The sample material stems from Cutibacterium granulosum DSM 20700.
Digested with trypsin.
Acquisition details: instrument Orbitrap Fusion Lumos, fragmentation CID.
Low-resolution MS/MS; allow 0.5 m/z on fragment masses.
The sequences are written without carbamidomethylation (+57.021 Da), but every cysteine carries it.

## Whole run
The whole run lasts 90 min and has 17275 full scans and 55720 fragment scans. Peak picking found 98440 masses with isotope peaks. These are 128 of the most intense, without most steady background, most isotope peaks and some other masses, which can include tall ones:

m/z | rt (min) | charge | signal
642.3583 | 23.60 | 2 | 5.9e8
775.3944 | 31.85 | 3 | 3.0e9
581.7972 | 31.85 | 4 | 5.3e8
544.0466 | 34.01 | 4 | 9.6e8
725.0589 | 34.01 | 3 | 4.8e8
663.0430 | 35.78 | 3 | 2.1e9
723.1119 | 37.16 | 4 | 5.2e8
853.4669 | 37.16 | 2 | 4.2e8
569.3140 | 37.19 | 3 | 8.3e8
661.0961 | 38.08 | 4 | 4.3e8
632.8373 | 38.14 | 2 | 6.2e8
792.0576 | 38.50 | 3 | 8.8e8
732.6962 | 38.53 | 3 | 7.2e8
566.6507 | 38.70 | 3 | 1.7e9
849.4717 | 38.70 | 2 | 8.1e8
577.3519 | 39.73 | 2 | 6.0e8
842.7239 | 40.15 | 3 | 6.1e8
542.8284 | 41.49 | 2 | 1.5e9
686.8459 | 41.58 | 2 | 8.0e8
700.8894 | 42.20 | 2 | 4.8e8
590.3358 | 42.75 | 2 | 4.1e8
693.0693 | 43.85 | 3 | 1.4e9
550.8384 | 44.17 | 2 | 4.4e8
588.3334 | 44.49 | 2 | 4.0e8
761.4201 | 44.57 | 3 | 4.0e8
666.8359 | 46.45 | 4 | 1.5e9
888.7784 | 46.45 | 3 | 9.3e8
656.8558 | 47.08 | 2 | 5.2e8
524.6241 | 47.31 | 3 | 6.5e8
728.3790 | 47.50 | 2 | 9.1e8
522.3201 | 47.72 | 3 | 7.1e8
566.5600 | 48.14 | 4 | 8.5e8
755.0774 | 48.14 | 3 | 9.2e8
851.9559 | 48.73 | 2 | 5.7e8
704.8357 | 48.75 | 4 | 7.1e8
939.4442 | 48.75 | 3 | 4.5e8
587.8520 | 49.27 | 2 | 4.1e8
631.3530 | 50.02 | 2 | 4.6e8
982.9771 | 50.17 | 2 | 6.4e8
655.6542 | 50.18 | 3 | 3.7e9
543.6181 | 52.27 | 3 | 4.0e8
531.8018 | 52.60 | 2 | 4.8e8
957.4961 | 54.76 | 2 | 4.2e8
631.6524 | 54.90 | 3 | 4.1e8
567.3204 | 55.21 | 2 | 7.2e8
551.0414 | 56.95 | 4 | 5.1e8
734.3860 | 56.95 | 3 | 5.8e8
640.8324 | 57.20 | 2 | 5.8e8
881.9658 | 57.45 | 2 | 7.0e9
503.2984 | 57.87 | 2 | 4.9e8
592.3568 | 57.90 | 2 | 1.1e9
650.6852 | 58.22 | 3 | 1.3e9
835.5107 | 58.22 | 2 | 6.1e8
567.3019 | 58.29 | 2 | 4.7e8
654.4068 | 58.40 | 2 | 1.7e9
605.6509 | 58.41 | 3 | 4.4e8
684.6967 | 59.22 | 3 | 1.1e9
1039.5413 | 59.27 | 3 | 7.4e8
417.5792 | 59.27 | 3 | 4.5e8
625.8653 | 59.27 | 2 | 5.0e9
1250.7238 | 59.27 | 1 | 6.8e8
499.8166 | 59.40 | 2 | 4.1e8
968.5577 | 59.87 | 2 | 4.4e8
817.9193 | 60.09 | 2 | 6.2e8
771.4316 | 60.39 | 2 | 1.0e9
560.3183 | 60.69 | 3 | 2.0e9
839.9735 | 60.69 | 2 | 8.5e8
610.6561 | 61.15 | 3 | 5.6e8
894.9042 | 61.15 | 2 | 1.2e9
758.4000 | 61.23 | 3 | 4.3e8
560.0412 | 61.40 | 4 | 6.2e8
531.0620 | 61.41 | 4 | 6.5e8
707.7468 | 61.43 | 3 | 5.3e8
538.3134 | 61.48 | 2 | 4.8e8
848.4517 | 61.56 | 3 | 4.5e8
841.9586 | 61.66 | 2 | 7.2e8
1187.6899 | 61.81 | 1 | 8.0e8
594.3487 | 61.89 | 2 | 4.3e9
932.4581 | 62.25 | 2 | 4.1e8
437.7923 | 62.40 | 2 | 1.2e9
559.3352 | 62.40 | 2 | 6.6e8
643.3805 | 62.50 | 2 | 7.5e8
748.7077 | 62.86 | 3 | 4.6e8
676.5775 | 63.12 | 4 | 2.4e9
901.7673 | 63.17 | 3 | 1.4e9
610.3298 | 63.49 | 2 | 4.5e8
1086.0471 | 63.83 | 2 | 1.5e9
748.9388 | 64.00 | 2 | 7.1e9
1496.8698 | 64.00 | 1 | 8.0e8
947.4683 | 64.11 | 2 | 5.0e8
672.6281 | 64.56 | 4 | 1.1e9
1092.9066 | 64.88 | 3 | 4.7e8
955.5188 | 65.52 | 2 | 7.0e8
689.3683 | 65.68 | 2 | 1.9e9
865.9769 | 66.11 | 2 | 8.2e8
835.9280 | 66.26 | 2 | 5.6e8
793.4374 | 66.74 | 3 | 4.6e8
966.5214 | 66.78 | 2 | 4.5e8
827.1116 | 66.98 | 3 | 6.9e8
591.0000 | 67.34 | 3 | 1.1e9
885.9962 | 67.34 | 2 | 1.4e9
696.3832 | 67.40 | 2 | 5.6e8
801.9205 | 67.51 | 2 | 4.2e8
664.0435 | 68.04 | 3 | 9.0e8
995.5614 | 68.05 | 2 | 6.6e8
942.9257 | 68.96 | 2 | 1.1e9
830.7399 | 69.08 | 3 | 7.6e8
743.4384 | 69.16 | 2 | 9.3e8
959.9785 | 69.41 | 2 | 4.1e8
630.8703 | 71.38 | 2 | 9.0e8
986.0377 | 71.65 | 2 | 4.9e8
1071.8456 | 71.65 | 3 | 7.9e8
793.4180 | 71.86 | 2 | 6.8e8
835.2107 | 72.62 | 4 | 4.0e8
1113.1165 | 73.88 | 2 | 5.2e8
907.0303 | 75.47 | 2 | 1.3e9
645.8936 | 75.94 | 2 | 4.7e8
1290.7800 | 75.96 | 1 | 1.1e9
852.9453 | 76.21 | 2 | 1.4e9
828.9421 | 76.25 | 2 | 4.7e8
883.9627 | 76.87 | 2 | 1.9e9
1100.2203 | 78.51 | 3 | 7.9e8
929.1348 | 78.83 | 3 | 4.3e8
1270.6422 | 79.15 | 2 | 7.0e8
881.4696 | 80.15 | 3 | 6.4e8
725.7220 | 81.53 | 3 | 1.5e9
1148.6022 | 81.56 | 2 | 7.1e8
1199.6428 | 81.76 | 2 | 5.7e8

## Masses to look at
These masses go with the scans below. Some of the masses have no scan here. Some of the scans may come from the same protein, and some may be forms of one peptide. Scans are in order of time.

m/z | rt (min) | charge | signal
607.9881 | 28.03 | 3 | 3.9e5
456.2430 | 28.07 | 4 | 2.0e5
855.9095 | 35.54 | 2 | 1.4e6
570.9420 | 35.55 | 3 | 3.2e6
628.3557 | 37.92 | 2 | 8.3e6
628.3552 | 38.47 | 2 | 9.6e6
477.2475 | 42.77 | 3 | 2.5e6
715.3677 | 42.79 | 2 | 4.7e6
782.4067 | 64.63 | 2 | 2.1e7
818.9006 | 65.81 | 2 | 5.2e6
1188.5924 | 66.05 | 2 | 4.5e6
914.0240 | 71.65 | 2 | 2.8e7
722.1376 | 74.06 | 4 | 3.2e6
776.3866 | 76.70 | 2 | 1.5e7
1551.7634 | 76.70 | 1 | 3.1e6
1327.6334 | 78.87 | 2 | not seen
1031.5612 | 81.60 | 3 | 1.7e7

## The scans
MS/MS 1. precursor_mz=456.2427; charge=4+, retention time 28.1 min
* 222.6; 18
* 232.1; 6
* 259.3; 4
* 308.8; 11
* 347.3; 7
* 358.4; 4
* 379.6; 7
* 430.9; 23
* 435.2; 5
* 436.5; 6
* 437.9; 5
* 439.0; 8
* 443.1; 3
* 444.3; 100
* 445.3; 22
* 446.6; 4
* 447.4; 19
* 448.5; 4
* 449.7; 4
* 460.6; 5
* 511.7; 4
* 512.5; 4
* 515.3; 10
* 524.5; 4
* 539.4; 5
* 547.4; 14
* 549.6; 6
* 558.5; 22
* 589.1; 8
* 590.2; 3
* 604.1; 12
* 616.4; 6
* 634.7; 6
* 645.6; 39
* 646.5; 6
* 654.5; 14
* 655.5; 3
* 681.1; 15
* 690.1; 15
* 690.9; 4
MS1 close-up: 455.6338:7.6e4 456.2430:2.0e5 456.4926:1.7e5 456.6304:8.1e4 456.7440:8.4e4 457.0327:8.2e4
Identified fragments: {"y2 +GR": 232.1, "y3 +D": 347.3, "y4 +P": 444.3, "y4^2+": 222.6, "y5 +A": 515.3, "y6 +T": 616.4, "y6^2+": 308.8, "b11^2+": 547.4, "b12^2+ +L": 604.1, "b13^2+ +T": 654.5, "b14^2+ +A": 690.1, "b13-H2O^2+": 645.6, "b14-H2O^2+": 681.1, "y4 isotope": 445.3}
Candidates, best first:
1. EGHDKVGATVVLTAPDGR - 0.99

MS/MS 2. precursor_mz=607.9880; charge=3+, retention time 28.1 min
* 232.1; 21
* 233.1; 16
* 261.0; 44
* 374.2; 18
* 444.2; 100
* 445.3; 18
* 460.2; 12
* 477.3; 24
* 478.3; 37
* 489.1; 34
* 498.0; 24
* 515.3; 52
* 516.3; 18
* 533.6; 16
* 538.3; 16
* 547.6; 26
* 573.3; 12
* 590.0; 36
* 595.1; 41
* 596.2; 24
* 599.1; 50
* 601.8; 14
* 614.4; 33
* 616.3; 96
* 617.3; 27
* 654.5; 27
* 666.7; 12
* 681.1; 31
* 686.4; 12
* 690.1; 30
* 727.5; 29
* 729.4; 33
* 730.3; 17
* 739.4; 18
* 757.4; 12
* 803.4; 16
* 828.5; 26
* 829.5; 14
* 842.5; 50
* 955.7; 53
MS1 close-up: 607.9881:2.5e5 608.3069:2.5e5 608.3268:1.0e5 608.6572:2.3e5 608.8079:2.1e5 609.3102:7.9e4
Same neutral mass as scan 1, in a different charge state and at about the same time. Recurring here: that scan's b11^2+, b13^2+, b14^2+, y2, y4, y5 and y6.
Identified fragments: {"y2 +GR": 232.1, "y4 +PD": 444.2, "y5 +A": 515.3, "y6 +T": 616.3, "y7 +L": 729.4, "y8 +V": 828.5, "b10^2+": 498.0, "b11^2+ +V": 547.6, "b13^2+ +LT": 654.5, "b14^2+ +A": 690.1, "b11-H2O^2+": 538.3, "b12-H2O^2+": 595.1, "b14-H2O^2+": 681.1, "y4 isotope": 445.3, "y5 isotope": 516.3, "y6 isotope": 617.3, "y7 isotope": 730.3, "y8 isotope": 829.5}
Candidates, best first:
1. EGHDKVGATVVLTAPDGR - 0.90

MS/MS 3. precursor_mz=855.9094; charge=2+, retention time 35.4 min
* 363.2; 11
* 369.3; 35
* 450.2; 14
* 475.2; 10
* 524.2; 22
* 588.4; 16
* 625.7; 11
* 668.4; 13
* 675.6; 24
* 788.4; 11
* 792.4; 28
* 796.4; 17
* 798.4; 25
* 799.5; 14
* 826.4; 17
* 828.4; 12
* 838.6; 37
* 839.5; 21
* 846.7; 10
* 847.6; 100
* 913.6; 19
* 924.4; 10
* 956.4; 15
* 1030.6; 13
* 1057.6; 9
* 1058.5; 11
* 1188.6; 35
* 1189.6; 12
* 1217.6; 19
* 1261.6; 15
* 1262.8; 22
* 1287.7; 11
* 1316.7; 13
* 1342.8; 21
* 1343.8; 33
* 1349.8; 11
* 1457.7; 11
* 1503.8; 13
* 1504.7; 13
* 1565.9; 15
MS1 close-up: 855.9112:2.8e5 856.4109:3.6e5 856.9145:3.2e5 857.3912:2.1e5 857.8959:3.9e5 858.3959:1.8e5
Identified fragments: {"y3 +SEK": 363.2, "y4 +S": 450.2, "y6 +FA": 668.4, "y8 +GT": 826.4, "y9 +S": 913.6, "y13": 1342.8, "y14 +D": 1457.7, "b3 +RPD": 369.3, "b7": 798.4, "b12": 1261.6, "b9-H2O": 924.4, "precursor-H2O^2+": 846.7, "b7 isotope": 799.5}
Candidates, best first:
1. RPDGSWVSGTFASSEK - 0.90

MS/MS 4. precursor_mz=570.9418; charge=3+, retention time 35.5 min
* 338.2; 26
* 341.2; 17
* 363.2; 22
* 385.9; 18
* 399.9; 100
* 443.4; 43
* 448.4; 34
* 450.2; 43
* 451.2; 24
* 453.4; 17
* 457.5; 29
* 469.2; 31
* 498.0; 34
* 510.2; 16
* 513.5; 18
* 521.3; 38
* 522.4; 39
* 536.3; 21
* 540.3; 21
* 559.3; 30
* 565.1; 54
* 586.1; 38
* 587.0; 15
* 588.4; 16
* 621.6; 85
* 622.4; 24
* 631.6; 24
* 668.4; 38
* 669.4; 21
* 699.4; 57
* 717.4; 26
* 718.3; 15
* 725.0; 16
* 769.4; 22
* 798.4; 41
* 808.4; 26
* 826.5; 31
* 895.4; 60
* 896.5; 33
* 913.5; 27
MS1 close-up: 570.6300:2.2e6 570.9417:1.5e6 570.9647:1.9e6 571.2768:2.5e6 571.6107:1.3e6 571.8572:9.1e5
The same neutral mass as scan 3, in a different charge state and at about the same time. Shared peaks include that scan's b7, y3, y4, y6, y8 and y9.
Identified fragments: {"y3 +SEK": 363.2, "y4 +S": 450.2, "y5 +A": 521.3, "y6 +F": 668.4, "y7 +T": 769.4, "y8 +G": 826.5, "y9 +S": 913.5, "y9^2+": 457.5, "b6": 699.4, "b7 +V": 798.4, "b7^2+": 399.9, "b8^2+ +S": 443.4, "b10^2+ +GT": 522.4, "b12^2+ +FA": 631.6, "y8-H2O": 808.4, "a3": 341.2, "b10-H2O^2+ or b5": 513.5, "precursor-H2O^3+": 565.1, "y6 isotope": 669.4}
Candidates, best first:
1. RPDGSWVSGTFASSEK - 0.99

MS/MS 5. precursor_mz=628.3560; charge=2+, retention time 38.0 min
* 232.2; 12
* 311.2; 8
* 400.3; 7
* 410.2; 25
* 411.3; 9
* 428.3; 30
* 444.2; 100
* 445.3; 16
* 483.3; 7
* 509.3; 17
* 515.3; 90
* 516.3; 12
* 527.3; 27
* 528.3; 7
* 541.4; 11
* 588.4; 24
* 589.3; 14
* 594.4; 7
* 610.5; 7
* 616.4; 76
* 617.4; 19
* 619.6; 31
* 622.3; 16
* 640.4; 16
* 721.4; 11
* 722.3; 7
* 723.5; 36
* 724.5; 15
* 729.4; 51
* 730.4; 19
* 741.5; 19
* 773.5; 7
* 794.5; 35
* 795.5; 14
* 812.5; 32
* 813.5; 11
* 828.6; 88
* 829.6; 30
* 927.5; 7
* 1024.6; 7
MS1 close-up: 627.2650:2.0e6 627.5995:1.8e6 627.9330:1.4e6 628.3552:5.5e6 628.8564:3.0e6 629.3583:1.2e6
Relative to scan 1, this peptide measures about 566.24 Da lighter. The peaks in common include that scan's y2, y4, y5 and y6.
Identified fragments: {"y2 +GR": 232.2, "y4 +PD": 444.2, "y5 +A": 515.3, "y6 +T": 616.4, "y7 +L": 729.4, "y8 +V": 828.6, "y9 +V": 927.5, "b5": 428.3, "b6 +V": 527.3, "b7 +L": 640.4, "b8 +T": 741.5, "b9 +A": 812.5, "b11 +PD": 1024.6, "b4-H2O": 311.2, "b5-H2O": 410.2, "b6-H2O": 509.3, "b7-H2O": 622.3, "b8-H2O": 723.5, "b9-H2O": 794.5, "a5": 400.3, "precursor-H2O^2+": 619.6, "b5-H2O isotope": 411.3, "y4 isotope": 445.3, "y5 isotope": 516.3, "b6 isotope": 528.3, "y6 isotope": 617.4, "b8-H2O isotope": 724.5, "y7 isotope": 730.4, "b9-H2O isotope": 795.5, "b9 isotope": 813.5, "y8 isotope": 829.6}
Candidates, best first:
1. VGATVVLTAPDGR - 0.99

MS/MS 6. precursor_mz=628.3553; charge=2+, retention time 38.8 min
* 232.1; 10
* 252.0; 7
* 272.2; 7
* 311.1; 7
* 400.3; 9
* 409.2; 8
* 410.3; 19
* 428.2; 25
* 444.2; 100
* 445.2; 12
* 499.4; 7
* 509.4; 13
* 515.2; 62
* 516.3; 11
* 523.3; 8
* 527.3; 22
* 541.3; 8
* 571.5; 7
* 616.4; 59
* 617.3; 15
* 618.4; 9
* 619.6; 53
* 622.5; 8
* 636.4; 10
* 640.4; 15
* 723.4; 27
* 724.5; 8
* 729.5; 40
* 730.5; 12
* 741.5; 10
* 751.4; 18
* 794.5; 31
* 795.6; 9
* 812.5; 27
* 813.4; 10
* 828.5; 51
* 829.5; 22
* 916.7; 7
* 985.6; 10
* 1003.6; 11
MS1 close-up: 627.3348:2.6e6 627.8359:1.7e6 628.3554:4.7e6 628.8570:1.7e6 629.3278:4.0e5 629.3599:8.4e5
The same precursor as scan 5. The peaks in common include that scan's b8, b9, y2, y4, y5, y6, y7 and y8.
Identified fragments: {"y2 +GR": 232.1, "y4 +PD": 444.2, "y5 +A": 515.2, "y6 +T": 616.4, "y7 +L": 729.5, "y8 +V": 828.5, "b5": 428.2, "b6 +V": 527.3, "b7 +L": 640.4, "b8 +T": 741.5, "b9 +A": 812.5, "b4-H2O": 311.1, "b5-H2O": 410.3, "b6-H2O": 509.4, "b7-H2O": 622.5, "b8-H2O": 723.4, "b9-H2O": 794.5, "a5": 400.3, "a6": 499.4, "precursor-H2O^2+": 619.6, "y4 isotope": 445.2, "y5 isotope": 516.3, "y6 isotope": 617.3, "b8-H2O isotope": 724.5, "y7 isotope": 730.5, "b9-H2O isotope": 795.6, "b9 isotope": 813.4, "y8 isotope": 829.5}
Candidates, best first:
1. VGATVVLTAPDGR - 0.99

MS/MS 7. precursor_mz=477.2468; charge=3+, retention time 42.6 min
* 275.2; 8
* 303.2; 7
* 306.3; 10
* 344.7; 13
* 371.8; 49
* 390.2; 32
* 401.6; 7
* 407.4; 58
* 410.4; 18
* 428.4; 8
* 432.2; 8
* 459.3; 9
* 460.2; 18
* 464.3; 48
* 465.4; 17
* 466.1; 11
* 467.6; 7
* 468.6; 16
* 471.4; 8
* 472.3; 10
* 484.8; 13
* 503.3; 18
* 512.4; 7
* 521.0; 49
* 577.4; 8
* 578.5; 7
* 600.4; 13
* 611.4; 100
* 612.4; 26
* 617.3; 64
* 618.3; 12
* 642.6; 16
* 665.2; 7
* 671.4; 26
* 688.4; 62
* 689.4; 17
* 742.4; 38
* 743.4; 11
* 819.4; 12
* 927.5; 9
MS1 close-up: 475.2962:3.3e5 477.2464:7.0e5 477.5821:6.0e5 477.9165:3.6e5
Identified fragments: {"y2 +QK": 275.2, "y3 +D": 390.2, "y4 +L": 503.3, "y5 +N": 617.3, "y6 +A": 688.4, "y6^2+": 344.7, "y7 +M": 819.4, "y7^2+": 410.4, "b6": 611.4, "b6^2+": 306.3, "b7 +M": 742.4, "b7^2+": 371.8, "b8^2+ +A": 407.4, "b9 +N": 927.5, "b10^2+ +L": 521.0, "b12^2+ +DQ": 642.6, "y5-NH3": 600.4, "y6-NH3": 671.4, "b5 or b9^2+": 464.3, "precursor-H2O^3+": 471.4, "b6 isotope": 612.4, "y6 isotope": 689.4, "b7 isotope": 743.4}
Candidates, best first:
1. HGVVAFMANLDQK - 0.99

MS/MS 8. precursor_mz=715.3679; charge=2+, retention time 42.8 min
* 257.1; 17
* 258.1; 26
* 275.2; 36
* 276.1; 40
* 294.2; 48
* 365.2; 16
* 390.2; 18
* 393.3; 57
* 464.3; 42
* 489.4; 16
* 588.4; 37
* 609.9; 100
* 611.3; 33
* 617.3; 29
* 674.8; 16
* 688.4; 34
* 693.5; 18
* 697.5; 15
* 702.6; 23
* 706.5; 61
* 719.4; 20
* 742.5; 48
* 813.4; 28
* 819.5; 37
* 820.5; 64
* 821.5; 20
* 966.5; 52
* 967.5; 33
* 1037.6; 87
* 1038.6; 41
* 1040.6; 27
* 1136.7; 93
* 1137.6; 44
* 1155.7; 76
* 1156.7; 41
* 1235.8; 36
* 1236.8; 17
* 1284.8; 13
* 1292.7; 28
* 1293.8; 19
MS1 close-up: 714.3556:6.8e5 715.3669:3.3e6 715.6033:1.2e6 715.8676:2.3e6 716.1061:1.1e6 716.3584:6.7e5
Same neutral mass as scan 7, in a different charge state and at about the same time. Recurring here: that scan's b6, b7, y2, y3, y5, y6 and y7.
Identified fragments: {"y2 +QK": 275.2, "y3 +D": 390.2, "y5 +NL": 617.3, "y6 +A": 688.4, "y7 +M": 819.5, "y8 +F": 966.5, "y9 +A": 1037.6, "y10 +V": 1136.7, "y11 +V": 1235.8, "y12 +G": 1292.7, "b3 +HGV": 294.2, "b4 +V": 393.3, "b5 +A": 464.3, "b6 +F": 611.3, "b7 +M": 742.5, "b8 +A": 813.4, "b10 +NL": 1040.6, "b11 +D": 1155.7, "y2-H2O": 257.1, "a4": 365.2, "precursor-H2O^2+": 706.5, "y8 isotope": 967.5, "y9 isotope": 1038.6, "y10 isotope": 1137.6, "b11 isotope": 1156.7, "y11 isotope": 1236.8, "y12 isotope": 1293.8}
Candidates, best first:
1. HGVVAFMANLDQK - 0.99

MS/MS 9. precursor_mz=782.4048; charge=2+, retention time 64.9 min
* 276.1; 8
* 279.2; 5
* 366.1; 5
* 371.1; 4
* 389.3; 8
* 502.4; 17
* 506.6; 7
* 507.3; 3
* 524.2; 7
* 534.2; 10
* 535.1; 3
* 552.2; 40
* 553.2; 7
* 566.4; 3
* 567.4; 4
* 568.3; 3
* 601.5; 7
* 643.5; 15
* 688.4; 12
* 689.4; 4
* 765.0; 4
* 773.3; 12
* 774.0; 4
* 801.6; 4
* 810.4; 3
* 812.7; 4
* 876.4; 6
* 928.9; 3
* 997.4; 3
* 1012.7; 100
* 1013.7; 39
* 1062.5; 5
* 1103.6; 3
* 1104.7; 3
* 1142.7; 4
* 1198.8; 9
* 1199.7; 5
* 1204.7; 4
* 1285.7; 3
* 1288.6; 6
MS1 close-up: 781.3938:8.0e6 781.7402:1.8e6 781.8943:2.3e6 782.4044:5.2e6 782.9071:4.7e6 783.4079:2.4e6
Identified fragments: {"y2 +TR": 276.1, "y3 +I": 389.3, "y4 +L": 502.4, "y5 +V": 601.5, "y6 +S": 688.4, "y7 +L": 801.6, "y9 +PN": 1012.7, "y11 +GE": 1198.8, "y12 +S": 1285.7, "y12^2+": 643.5, "b2 +DY": 279.2, "b3 +S": 366.1, "b5 +GE": 552.2, "b8 +PNL": 876.4, "b10 +SV": 1062.5, "b12 +LI": 1288.6, "b5-H2O": 534.2, "a5": 524.2, "precursor-H2O^2+": 773.3, "b5-H2O isotope": 535.1, "b5 isotope": 553.2, "y6 isotope": 689.4, "y9 isotope": 1013.7, "y11 isotope": 1199.7}
Candidates, best first:
1. DYSGEPNLSVLITR - 0.99

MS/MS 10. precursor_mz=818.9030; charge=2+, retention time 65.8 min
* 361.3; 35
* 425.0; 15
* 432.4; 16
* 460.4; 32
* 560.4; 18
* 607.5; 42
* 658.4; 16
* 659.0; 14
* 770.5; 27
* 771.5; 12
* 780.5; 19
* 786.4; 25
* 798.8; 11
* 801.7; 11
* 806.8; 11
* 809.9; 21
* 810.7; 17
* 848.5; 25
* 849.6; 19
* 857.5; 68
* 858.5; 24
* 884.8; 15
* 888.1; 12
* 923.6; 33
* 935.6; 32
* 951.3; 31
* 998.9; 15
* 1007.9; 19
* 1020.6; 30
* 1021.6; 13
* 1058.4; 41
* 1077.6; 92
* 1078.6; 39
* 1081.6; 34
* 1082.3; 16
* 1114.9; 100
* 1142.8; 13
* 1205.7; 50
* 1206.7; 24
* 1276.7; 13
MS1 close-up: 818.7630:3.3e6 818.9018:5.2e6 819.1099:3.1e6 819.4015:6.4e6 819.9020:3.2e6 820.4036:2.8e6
Identified fragments: {"y2 +WR": 361.3, "y3 +V": 460.4, "y4 +F": 607.5, "y5 +Y": 770.5, "y6 +S": 857.5, "y7 +Y": 1020.6, "y8 +G": 1077.6, "y9 +Q": 1205.7, "b4": 432.4, "b5 +Q": 560.4, "b7 +GY": 780.5, "b11": 1276.7, "y10-H2O^2+": 658.4, "precursor-H2O^2+": 809.9, "y5 isotope": 771.5, "y6 isotope": 858.5, "y7 isotope": 1021.6, "y8 isotope": 1078.6, "y9 isotope": 1206.7}
Candidates, best first:
1. VGFQQGYSYFVWR - 0.99

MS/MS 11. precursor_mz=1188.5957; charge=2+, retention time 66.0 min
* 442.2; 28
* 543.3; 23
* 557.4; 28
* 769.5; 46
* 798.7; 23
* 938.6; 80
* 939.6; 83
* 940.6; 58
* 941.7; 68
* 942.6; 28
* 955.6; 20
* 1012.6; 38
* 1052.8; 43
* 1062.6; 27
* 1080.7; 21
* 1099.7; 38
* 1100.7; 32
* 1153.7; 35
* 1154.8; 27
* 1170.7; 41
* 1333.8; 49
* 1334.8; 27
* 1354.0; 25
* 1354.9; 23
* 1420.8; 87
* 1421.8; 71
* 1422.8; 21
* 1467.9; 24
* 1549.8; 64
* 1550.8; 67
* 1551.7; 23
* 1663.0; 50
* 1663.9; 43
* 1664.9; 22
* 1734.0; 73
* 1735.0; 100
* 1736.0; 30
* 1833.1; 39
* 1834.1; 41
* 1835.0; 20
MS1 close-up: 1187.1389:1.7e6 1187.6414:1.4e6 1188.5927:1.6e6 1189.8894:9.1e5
Identified fragments: no ion series assigned
Candidates, best first: unassigned

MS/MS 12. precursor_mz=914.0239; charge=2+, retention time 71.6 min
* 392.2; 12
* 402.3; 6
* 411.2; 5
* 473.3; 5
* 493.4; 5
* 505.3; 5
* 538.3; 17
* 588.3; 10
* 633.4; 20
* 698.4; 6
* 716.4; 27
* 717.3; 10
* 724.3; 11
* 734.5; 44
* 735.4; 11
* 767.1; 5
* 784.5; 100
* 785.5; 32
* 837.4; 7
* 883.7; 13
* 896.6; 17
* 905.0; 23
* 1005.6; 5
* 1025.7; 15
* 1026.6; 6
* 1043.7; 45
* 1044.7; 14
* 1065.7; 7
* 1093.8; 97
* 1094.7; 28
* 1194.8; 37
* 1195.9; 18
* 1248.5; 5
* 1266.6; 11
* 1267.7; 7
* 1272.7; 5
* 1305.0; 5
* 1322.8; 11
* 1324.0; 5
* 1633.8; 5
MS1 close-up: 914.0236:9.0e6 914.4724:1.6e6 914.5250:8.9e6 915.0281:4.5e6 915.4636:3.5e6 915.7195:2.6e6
Identified fragments: {"y3 +LNR": 402.3, "y7": 784.5, "y8 +V": 883.7, "y10 +PI": 1093.8, "y11 +T": 1194.8, "y12 +Q": 1322.8, "b3 +YLD": 392.2, "b4 +L": 505.3, "b5 +Q": 633.4, "b6 +T": 734.5, "b9 +PIV": 1043.7, "y12-H2O": 1305.0, "y14-H2O^2+": 767.1, "b6-H2O": 716.4, "b9-H2O": 1025.7, "precursor-H2O^2+": 905.0, "b6-H2O isotope": 717.3, "b6 isotope": 735.4, "y7 isotope": 785.5, "b9 isotope": 1044.7, "y10 isotope": 1094.7, "y11 isotope": 1195.9, "y12 isotope": 1324.0}
Candidates, best first:
1. YLDLQTPIVPATLLNR - 0.90

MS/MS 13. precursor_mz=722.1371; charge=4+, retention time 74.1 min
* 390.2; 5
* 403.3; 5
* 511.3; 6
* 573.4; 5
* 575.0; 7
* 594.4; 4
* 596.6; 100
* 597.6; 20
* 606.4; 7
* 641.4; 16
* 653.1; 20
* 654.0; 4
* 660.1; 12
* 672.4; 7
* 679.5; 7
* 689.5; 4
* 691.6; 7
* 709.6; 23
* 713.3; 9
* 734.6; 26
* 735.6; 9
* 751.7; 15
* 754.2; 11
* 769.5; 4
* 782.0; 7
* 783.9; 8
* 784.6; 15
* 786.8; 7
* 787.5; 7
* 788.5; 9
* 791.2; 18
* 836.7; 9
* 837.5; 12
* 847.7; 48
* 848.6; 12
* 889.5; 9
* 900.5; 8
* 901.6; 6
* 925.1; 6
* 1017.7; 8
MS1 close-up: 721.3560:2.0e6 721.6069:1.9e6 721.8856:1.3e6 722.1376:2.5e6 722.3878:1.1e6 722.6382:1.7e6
Identified fragments: {"y11^2+": 596.6, "y12^2+ +L": 653.1, "y13^2+ +Y": 734.6, "b7": 769.5, "b8 +M": 900.5, "b12^2+": 660.1, "b13^2+ +V": 709.6, "b15^2+ +YL": 847.7, "b14-H2O^2+": 782.0, "y14^2+ or b21^3+": 783.9, "b14^2+ or y22^3+": 791.2}
Candidates, best first:
1. RLDEIAAMGFDVVYLPPIHPIGSAFR isolated at M+1 - 0.90

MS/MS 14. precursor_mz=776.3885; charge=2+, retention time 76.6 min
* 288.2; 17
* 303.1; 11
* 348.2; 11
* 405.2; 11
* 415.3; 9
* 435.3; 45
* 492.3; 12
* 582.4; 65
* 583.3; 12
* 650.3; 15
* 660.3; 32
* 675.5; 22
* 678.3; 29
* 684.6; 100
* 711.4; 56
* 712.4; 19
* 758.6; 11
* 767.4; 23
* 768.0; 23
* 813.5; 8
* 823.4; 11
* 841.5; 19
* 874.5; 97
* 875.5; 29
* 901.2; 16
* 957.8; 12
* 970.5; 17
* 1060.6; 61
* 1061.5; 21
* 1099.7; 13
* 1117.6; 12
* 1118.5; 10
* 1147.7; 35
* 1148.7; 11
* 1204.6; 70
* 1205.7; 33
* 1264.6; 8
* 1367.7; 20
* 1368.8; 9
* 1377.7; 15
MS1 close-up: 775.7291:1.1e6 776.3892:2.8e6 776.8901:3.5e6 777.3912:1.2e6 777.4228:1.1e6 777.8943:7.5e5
Identified fragments: {"y2 +LR": 288.2, "y3 +F": 435.3, "y4 +F": 582.4, "y5 +E": 711.4, "y6 +Y": 874.5, "y7 +W": 1060.6, "y8 +S": 1147.7, "y9 +G": 1204.6, "y10 +Y": 1367.7, "y10^2+": 684.6, "b3 +ALY": 348.2, "b4 +G": 405.2, "b5 +S": 492.3, "b6 +W": 678.3, "b7 +Y": 841.5, "b8 +E": 970.5, "b9 +F": 1117.6, "b10 +F": 1264.6, "b11 +L": 1377.7, "y10-H2O^2+": 675.5, "b6-H2O": 660.3, "b7-H2O": 823.4, "a6": 650.3, "precursor-H2O^2+": 767.4, "y4 isotope": 583.3, "y5 isotope": 712.4, "y6 isotope": 875.5, "y7 isotope": 1061.5, "b9 isotope": 1118.5, "y8 isotope": 1148.7, "y9 isotope": 1205.7, "y10 isotope": 1368.8}
Candidates, best first:
1. ALYGSWYEFFLR - 0.99

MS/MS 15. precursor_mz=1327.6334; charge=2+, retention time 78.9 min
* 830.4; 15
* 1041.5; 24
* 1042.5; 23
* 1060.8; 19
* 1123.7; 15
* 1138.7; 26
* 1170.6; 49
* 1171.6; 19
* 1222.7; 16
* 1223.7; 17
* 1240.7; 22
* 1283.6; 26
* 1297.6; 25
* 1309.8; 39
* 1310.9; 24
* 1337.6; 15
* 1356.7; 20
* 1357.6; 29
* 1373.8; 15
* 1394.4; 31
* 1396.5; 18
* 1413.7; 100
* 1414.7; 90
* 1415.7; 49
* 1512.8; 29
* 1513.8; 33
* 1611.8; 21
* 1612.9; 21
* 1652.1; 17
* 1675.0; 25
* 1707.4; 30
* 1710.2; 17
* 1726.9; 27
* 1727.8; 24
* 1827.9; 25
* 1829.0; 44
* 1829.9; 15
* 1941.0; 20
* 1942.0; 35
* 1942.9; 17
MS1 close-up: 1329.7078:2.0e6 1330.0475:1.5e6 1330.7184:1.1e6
Identified fragments: {"y8": 1041.5, "y9 +E": 1170.6, "y10 +W": 1356.7, "y11 +G": 1413.7, "y12 +V": 1512.8, "y13 +V": 1611.8, "y14 +D": 1726.9, "y15 +T": 1827.9, "y16 +L": 1941.0, "y23^2+": 1283.6, "b13": 1240.7, "b16 +GWE": 1612.9, "y11-NH3": 1396.5, "b12-H2O": 1123.7, "b13-H2O": 1222.7, "b13-NH3": 1223.7, "y9 isotope": 1171.6, "y11 isotope": 1414.7, "y12 isotope": 1513.8, "y14 isotope": 1727.8}
Candidates, best first:
1. SAGNAQALLTDVVGWEEFCEVMAR isolated at M+1 - 0.90

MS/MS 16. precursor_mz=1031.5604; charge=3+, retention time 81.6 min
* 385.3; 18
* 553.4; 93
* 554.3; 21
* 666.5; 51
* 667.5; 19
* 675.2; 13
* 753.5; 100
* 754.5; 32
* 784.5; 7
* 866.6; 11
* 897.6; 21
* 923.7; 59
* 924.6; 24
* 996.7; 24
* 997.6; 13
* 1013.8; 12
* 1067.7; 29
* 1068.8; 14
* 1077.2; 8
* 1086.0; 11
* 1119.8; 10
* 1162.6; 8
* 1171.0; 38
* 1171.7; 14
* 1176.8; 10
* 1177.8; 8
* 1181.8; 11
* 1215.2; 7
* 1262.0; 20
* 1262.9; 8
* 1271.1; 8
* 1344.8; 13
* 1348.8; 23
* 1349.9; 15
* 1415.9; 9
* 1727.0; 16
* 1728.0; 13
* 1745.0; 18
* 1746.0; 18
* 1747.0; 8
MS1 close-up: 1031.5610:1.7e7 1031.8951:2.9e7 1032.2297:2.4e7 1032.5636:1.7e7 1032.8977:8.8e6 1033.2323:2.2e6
Identified fragments: {"y3 +PIR": 385.3, "y5 +PA": 553.4, "y6 +L": 666.5, "y7 +S": 753.5, "y8 +I": 866.6, "y9 +G": 923.7, "y11 +PV": 1119.8, "y12 +G": 1176.8, "y14 +GD": 1348.8, "y14^2+": 675.2, "y20^2+": 1013.8, "b8": 784.5, "b9 +I": 897.6, "b10 +V": 996.7, "b11 +A": 1067.7, "b12 +N": 1181.8, "b13 +Y": 1344.8, "b14 +A": 1415.9, "b17 +DTI": 1745.0, "b22^2+": 1086.0, "b24^2+ +GI": 1171.0, "b26^2+ +SL": 1271.1, "b17-H2O": 1727.0, "b26-H2O^2+": 1262.0, "y5 isotope": 554.3, "y6 isotope": 667.5, "y7 isotope": 754.5, "y9 isotope": 924.6, "b10 isotope": 997.6, "b11 isotope": 1068.8, "y12 isotope": 1177.8, "y14 isotope": 1349.9, "b17-H2O isotope": 1728.0, "b17 isotope": 1746.0}
Candidates, best first:
1. NVAAVISEIVANYADTIGDGPVGISLPAPIR - 0.99

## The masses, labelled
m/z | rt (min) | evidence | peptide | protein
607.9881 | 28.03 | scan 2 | EGHDKVGATVVLTAPDGR | glgE
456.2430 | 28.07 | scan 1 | EGHDKVGATVVLTAPDGR | glgE
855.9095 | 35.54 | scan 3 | RPDGSWVSGTFASSEK | glgE
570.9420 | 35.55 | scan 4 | RPDGSWVSGTFASSEK | glgE
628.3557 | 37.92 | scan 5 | VGATVVLTAPDGR | glgE
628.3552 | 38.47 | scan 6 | VGATVVLTAPDGR | glgE
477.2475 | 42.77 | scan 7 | HGVVAFMANLDQK | ROK family transcriptional regulator (A0A9X5LT98)
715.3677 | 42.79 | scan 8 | HGVVAFMANLDQK | ROK family transcriptional regulator (A0A9X5LT98)
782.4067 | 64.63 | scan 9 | DYSGEPNLSVLITR | glgE
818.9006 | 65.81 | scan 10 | VGFQQGYSYFVWR | glgE
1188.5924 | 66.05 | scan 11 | not assigned | -
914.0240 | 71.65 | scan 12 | YLDLQTPIVPATLLNR | ROK family transcriptional regulator (A0A9X5LT98)
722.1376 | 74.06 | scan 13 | RLDEIAAMGFDVVYLPPIHPIGSAFR isolated at M+1 | glgE
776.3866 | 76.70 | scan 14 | ALYGSWYEFFLR | glgE
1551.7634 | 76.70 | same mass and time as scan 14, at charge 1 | ALYGSWYEFFLR | glgE
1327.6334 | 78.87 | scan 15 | SAGNAQALLTDVVGWEEFCEVMAR isolated at M+1 | glgE
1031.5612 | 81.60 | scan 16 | NVAAVISEIVANYADTIGDGPVGISLPAPIR | ROK family transcriptional regulator (A0A9X5LT98)

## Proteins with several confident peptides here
- Scans 1, 2, 3, 4, 5, 6, 9, 10, 13, 14 and 15: 8 peptides of Alpha-1,4-glucan:maltose-1-phosphate maltosyltransferase (glgE, U1GMR6). These scans cover residues 114-131, 227-250, 272-283, 290-331, 505-517 and 608-621 of its 727 residues.
- Scans 7, 8, 12 and 16: 3 peptides of ROK family transcriptional regulator (L860_06540, A0A9X5LT98). These scans cover residues 43-86 and 221-236 of its 271 residues.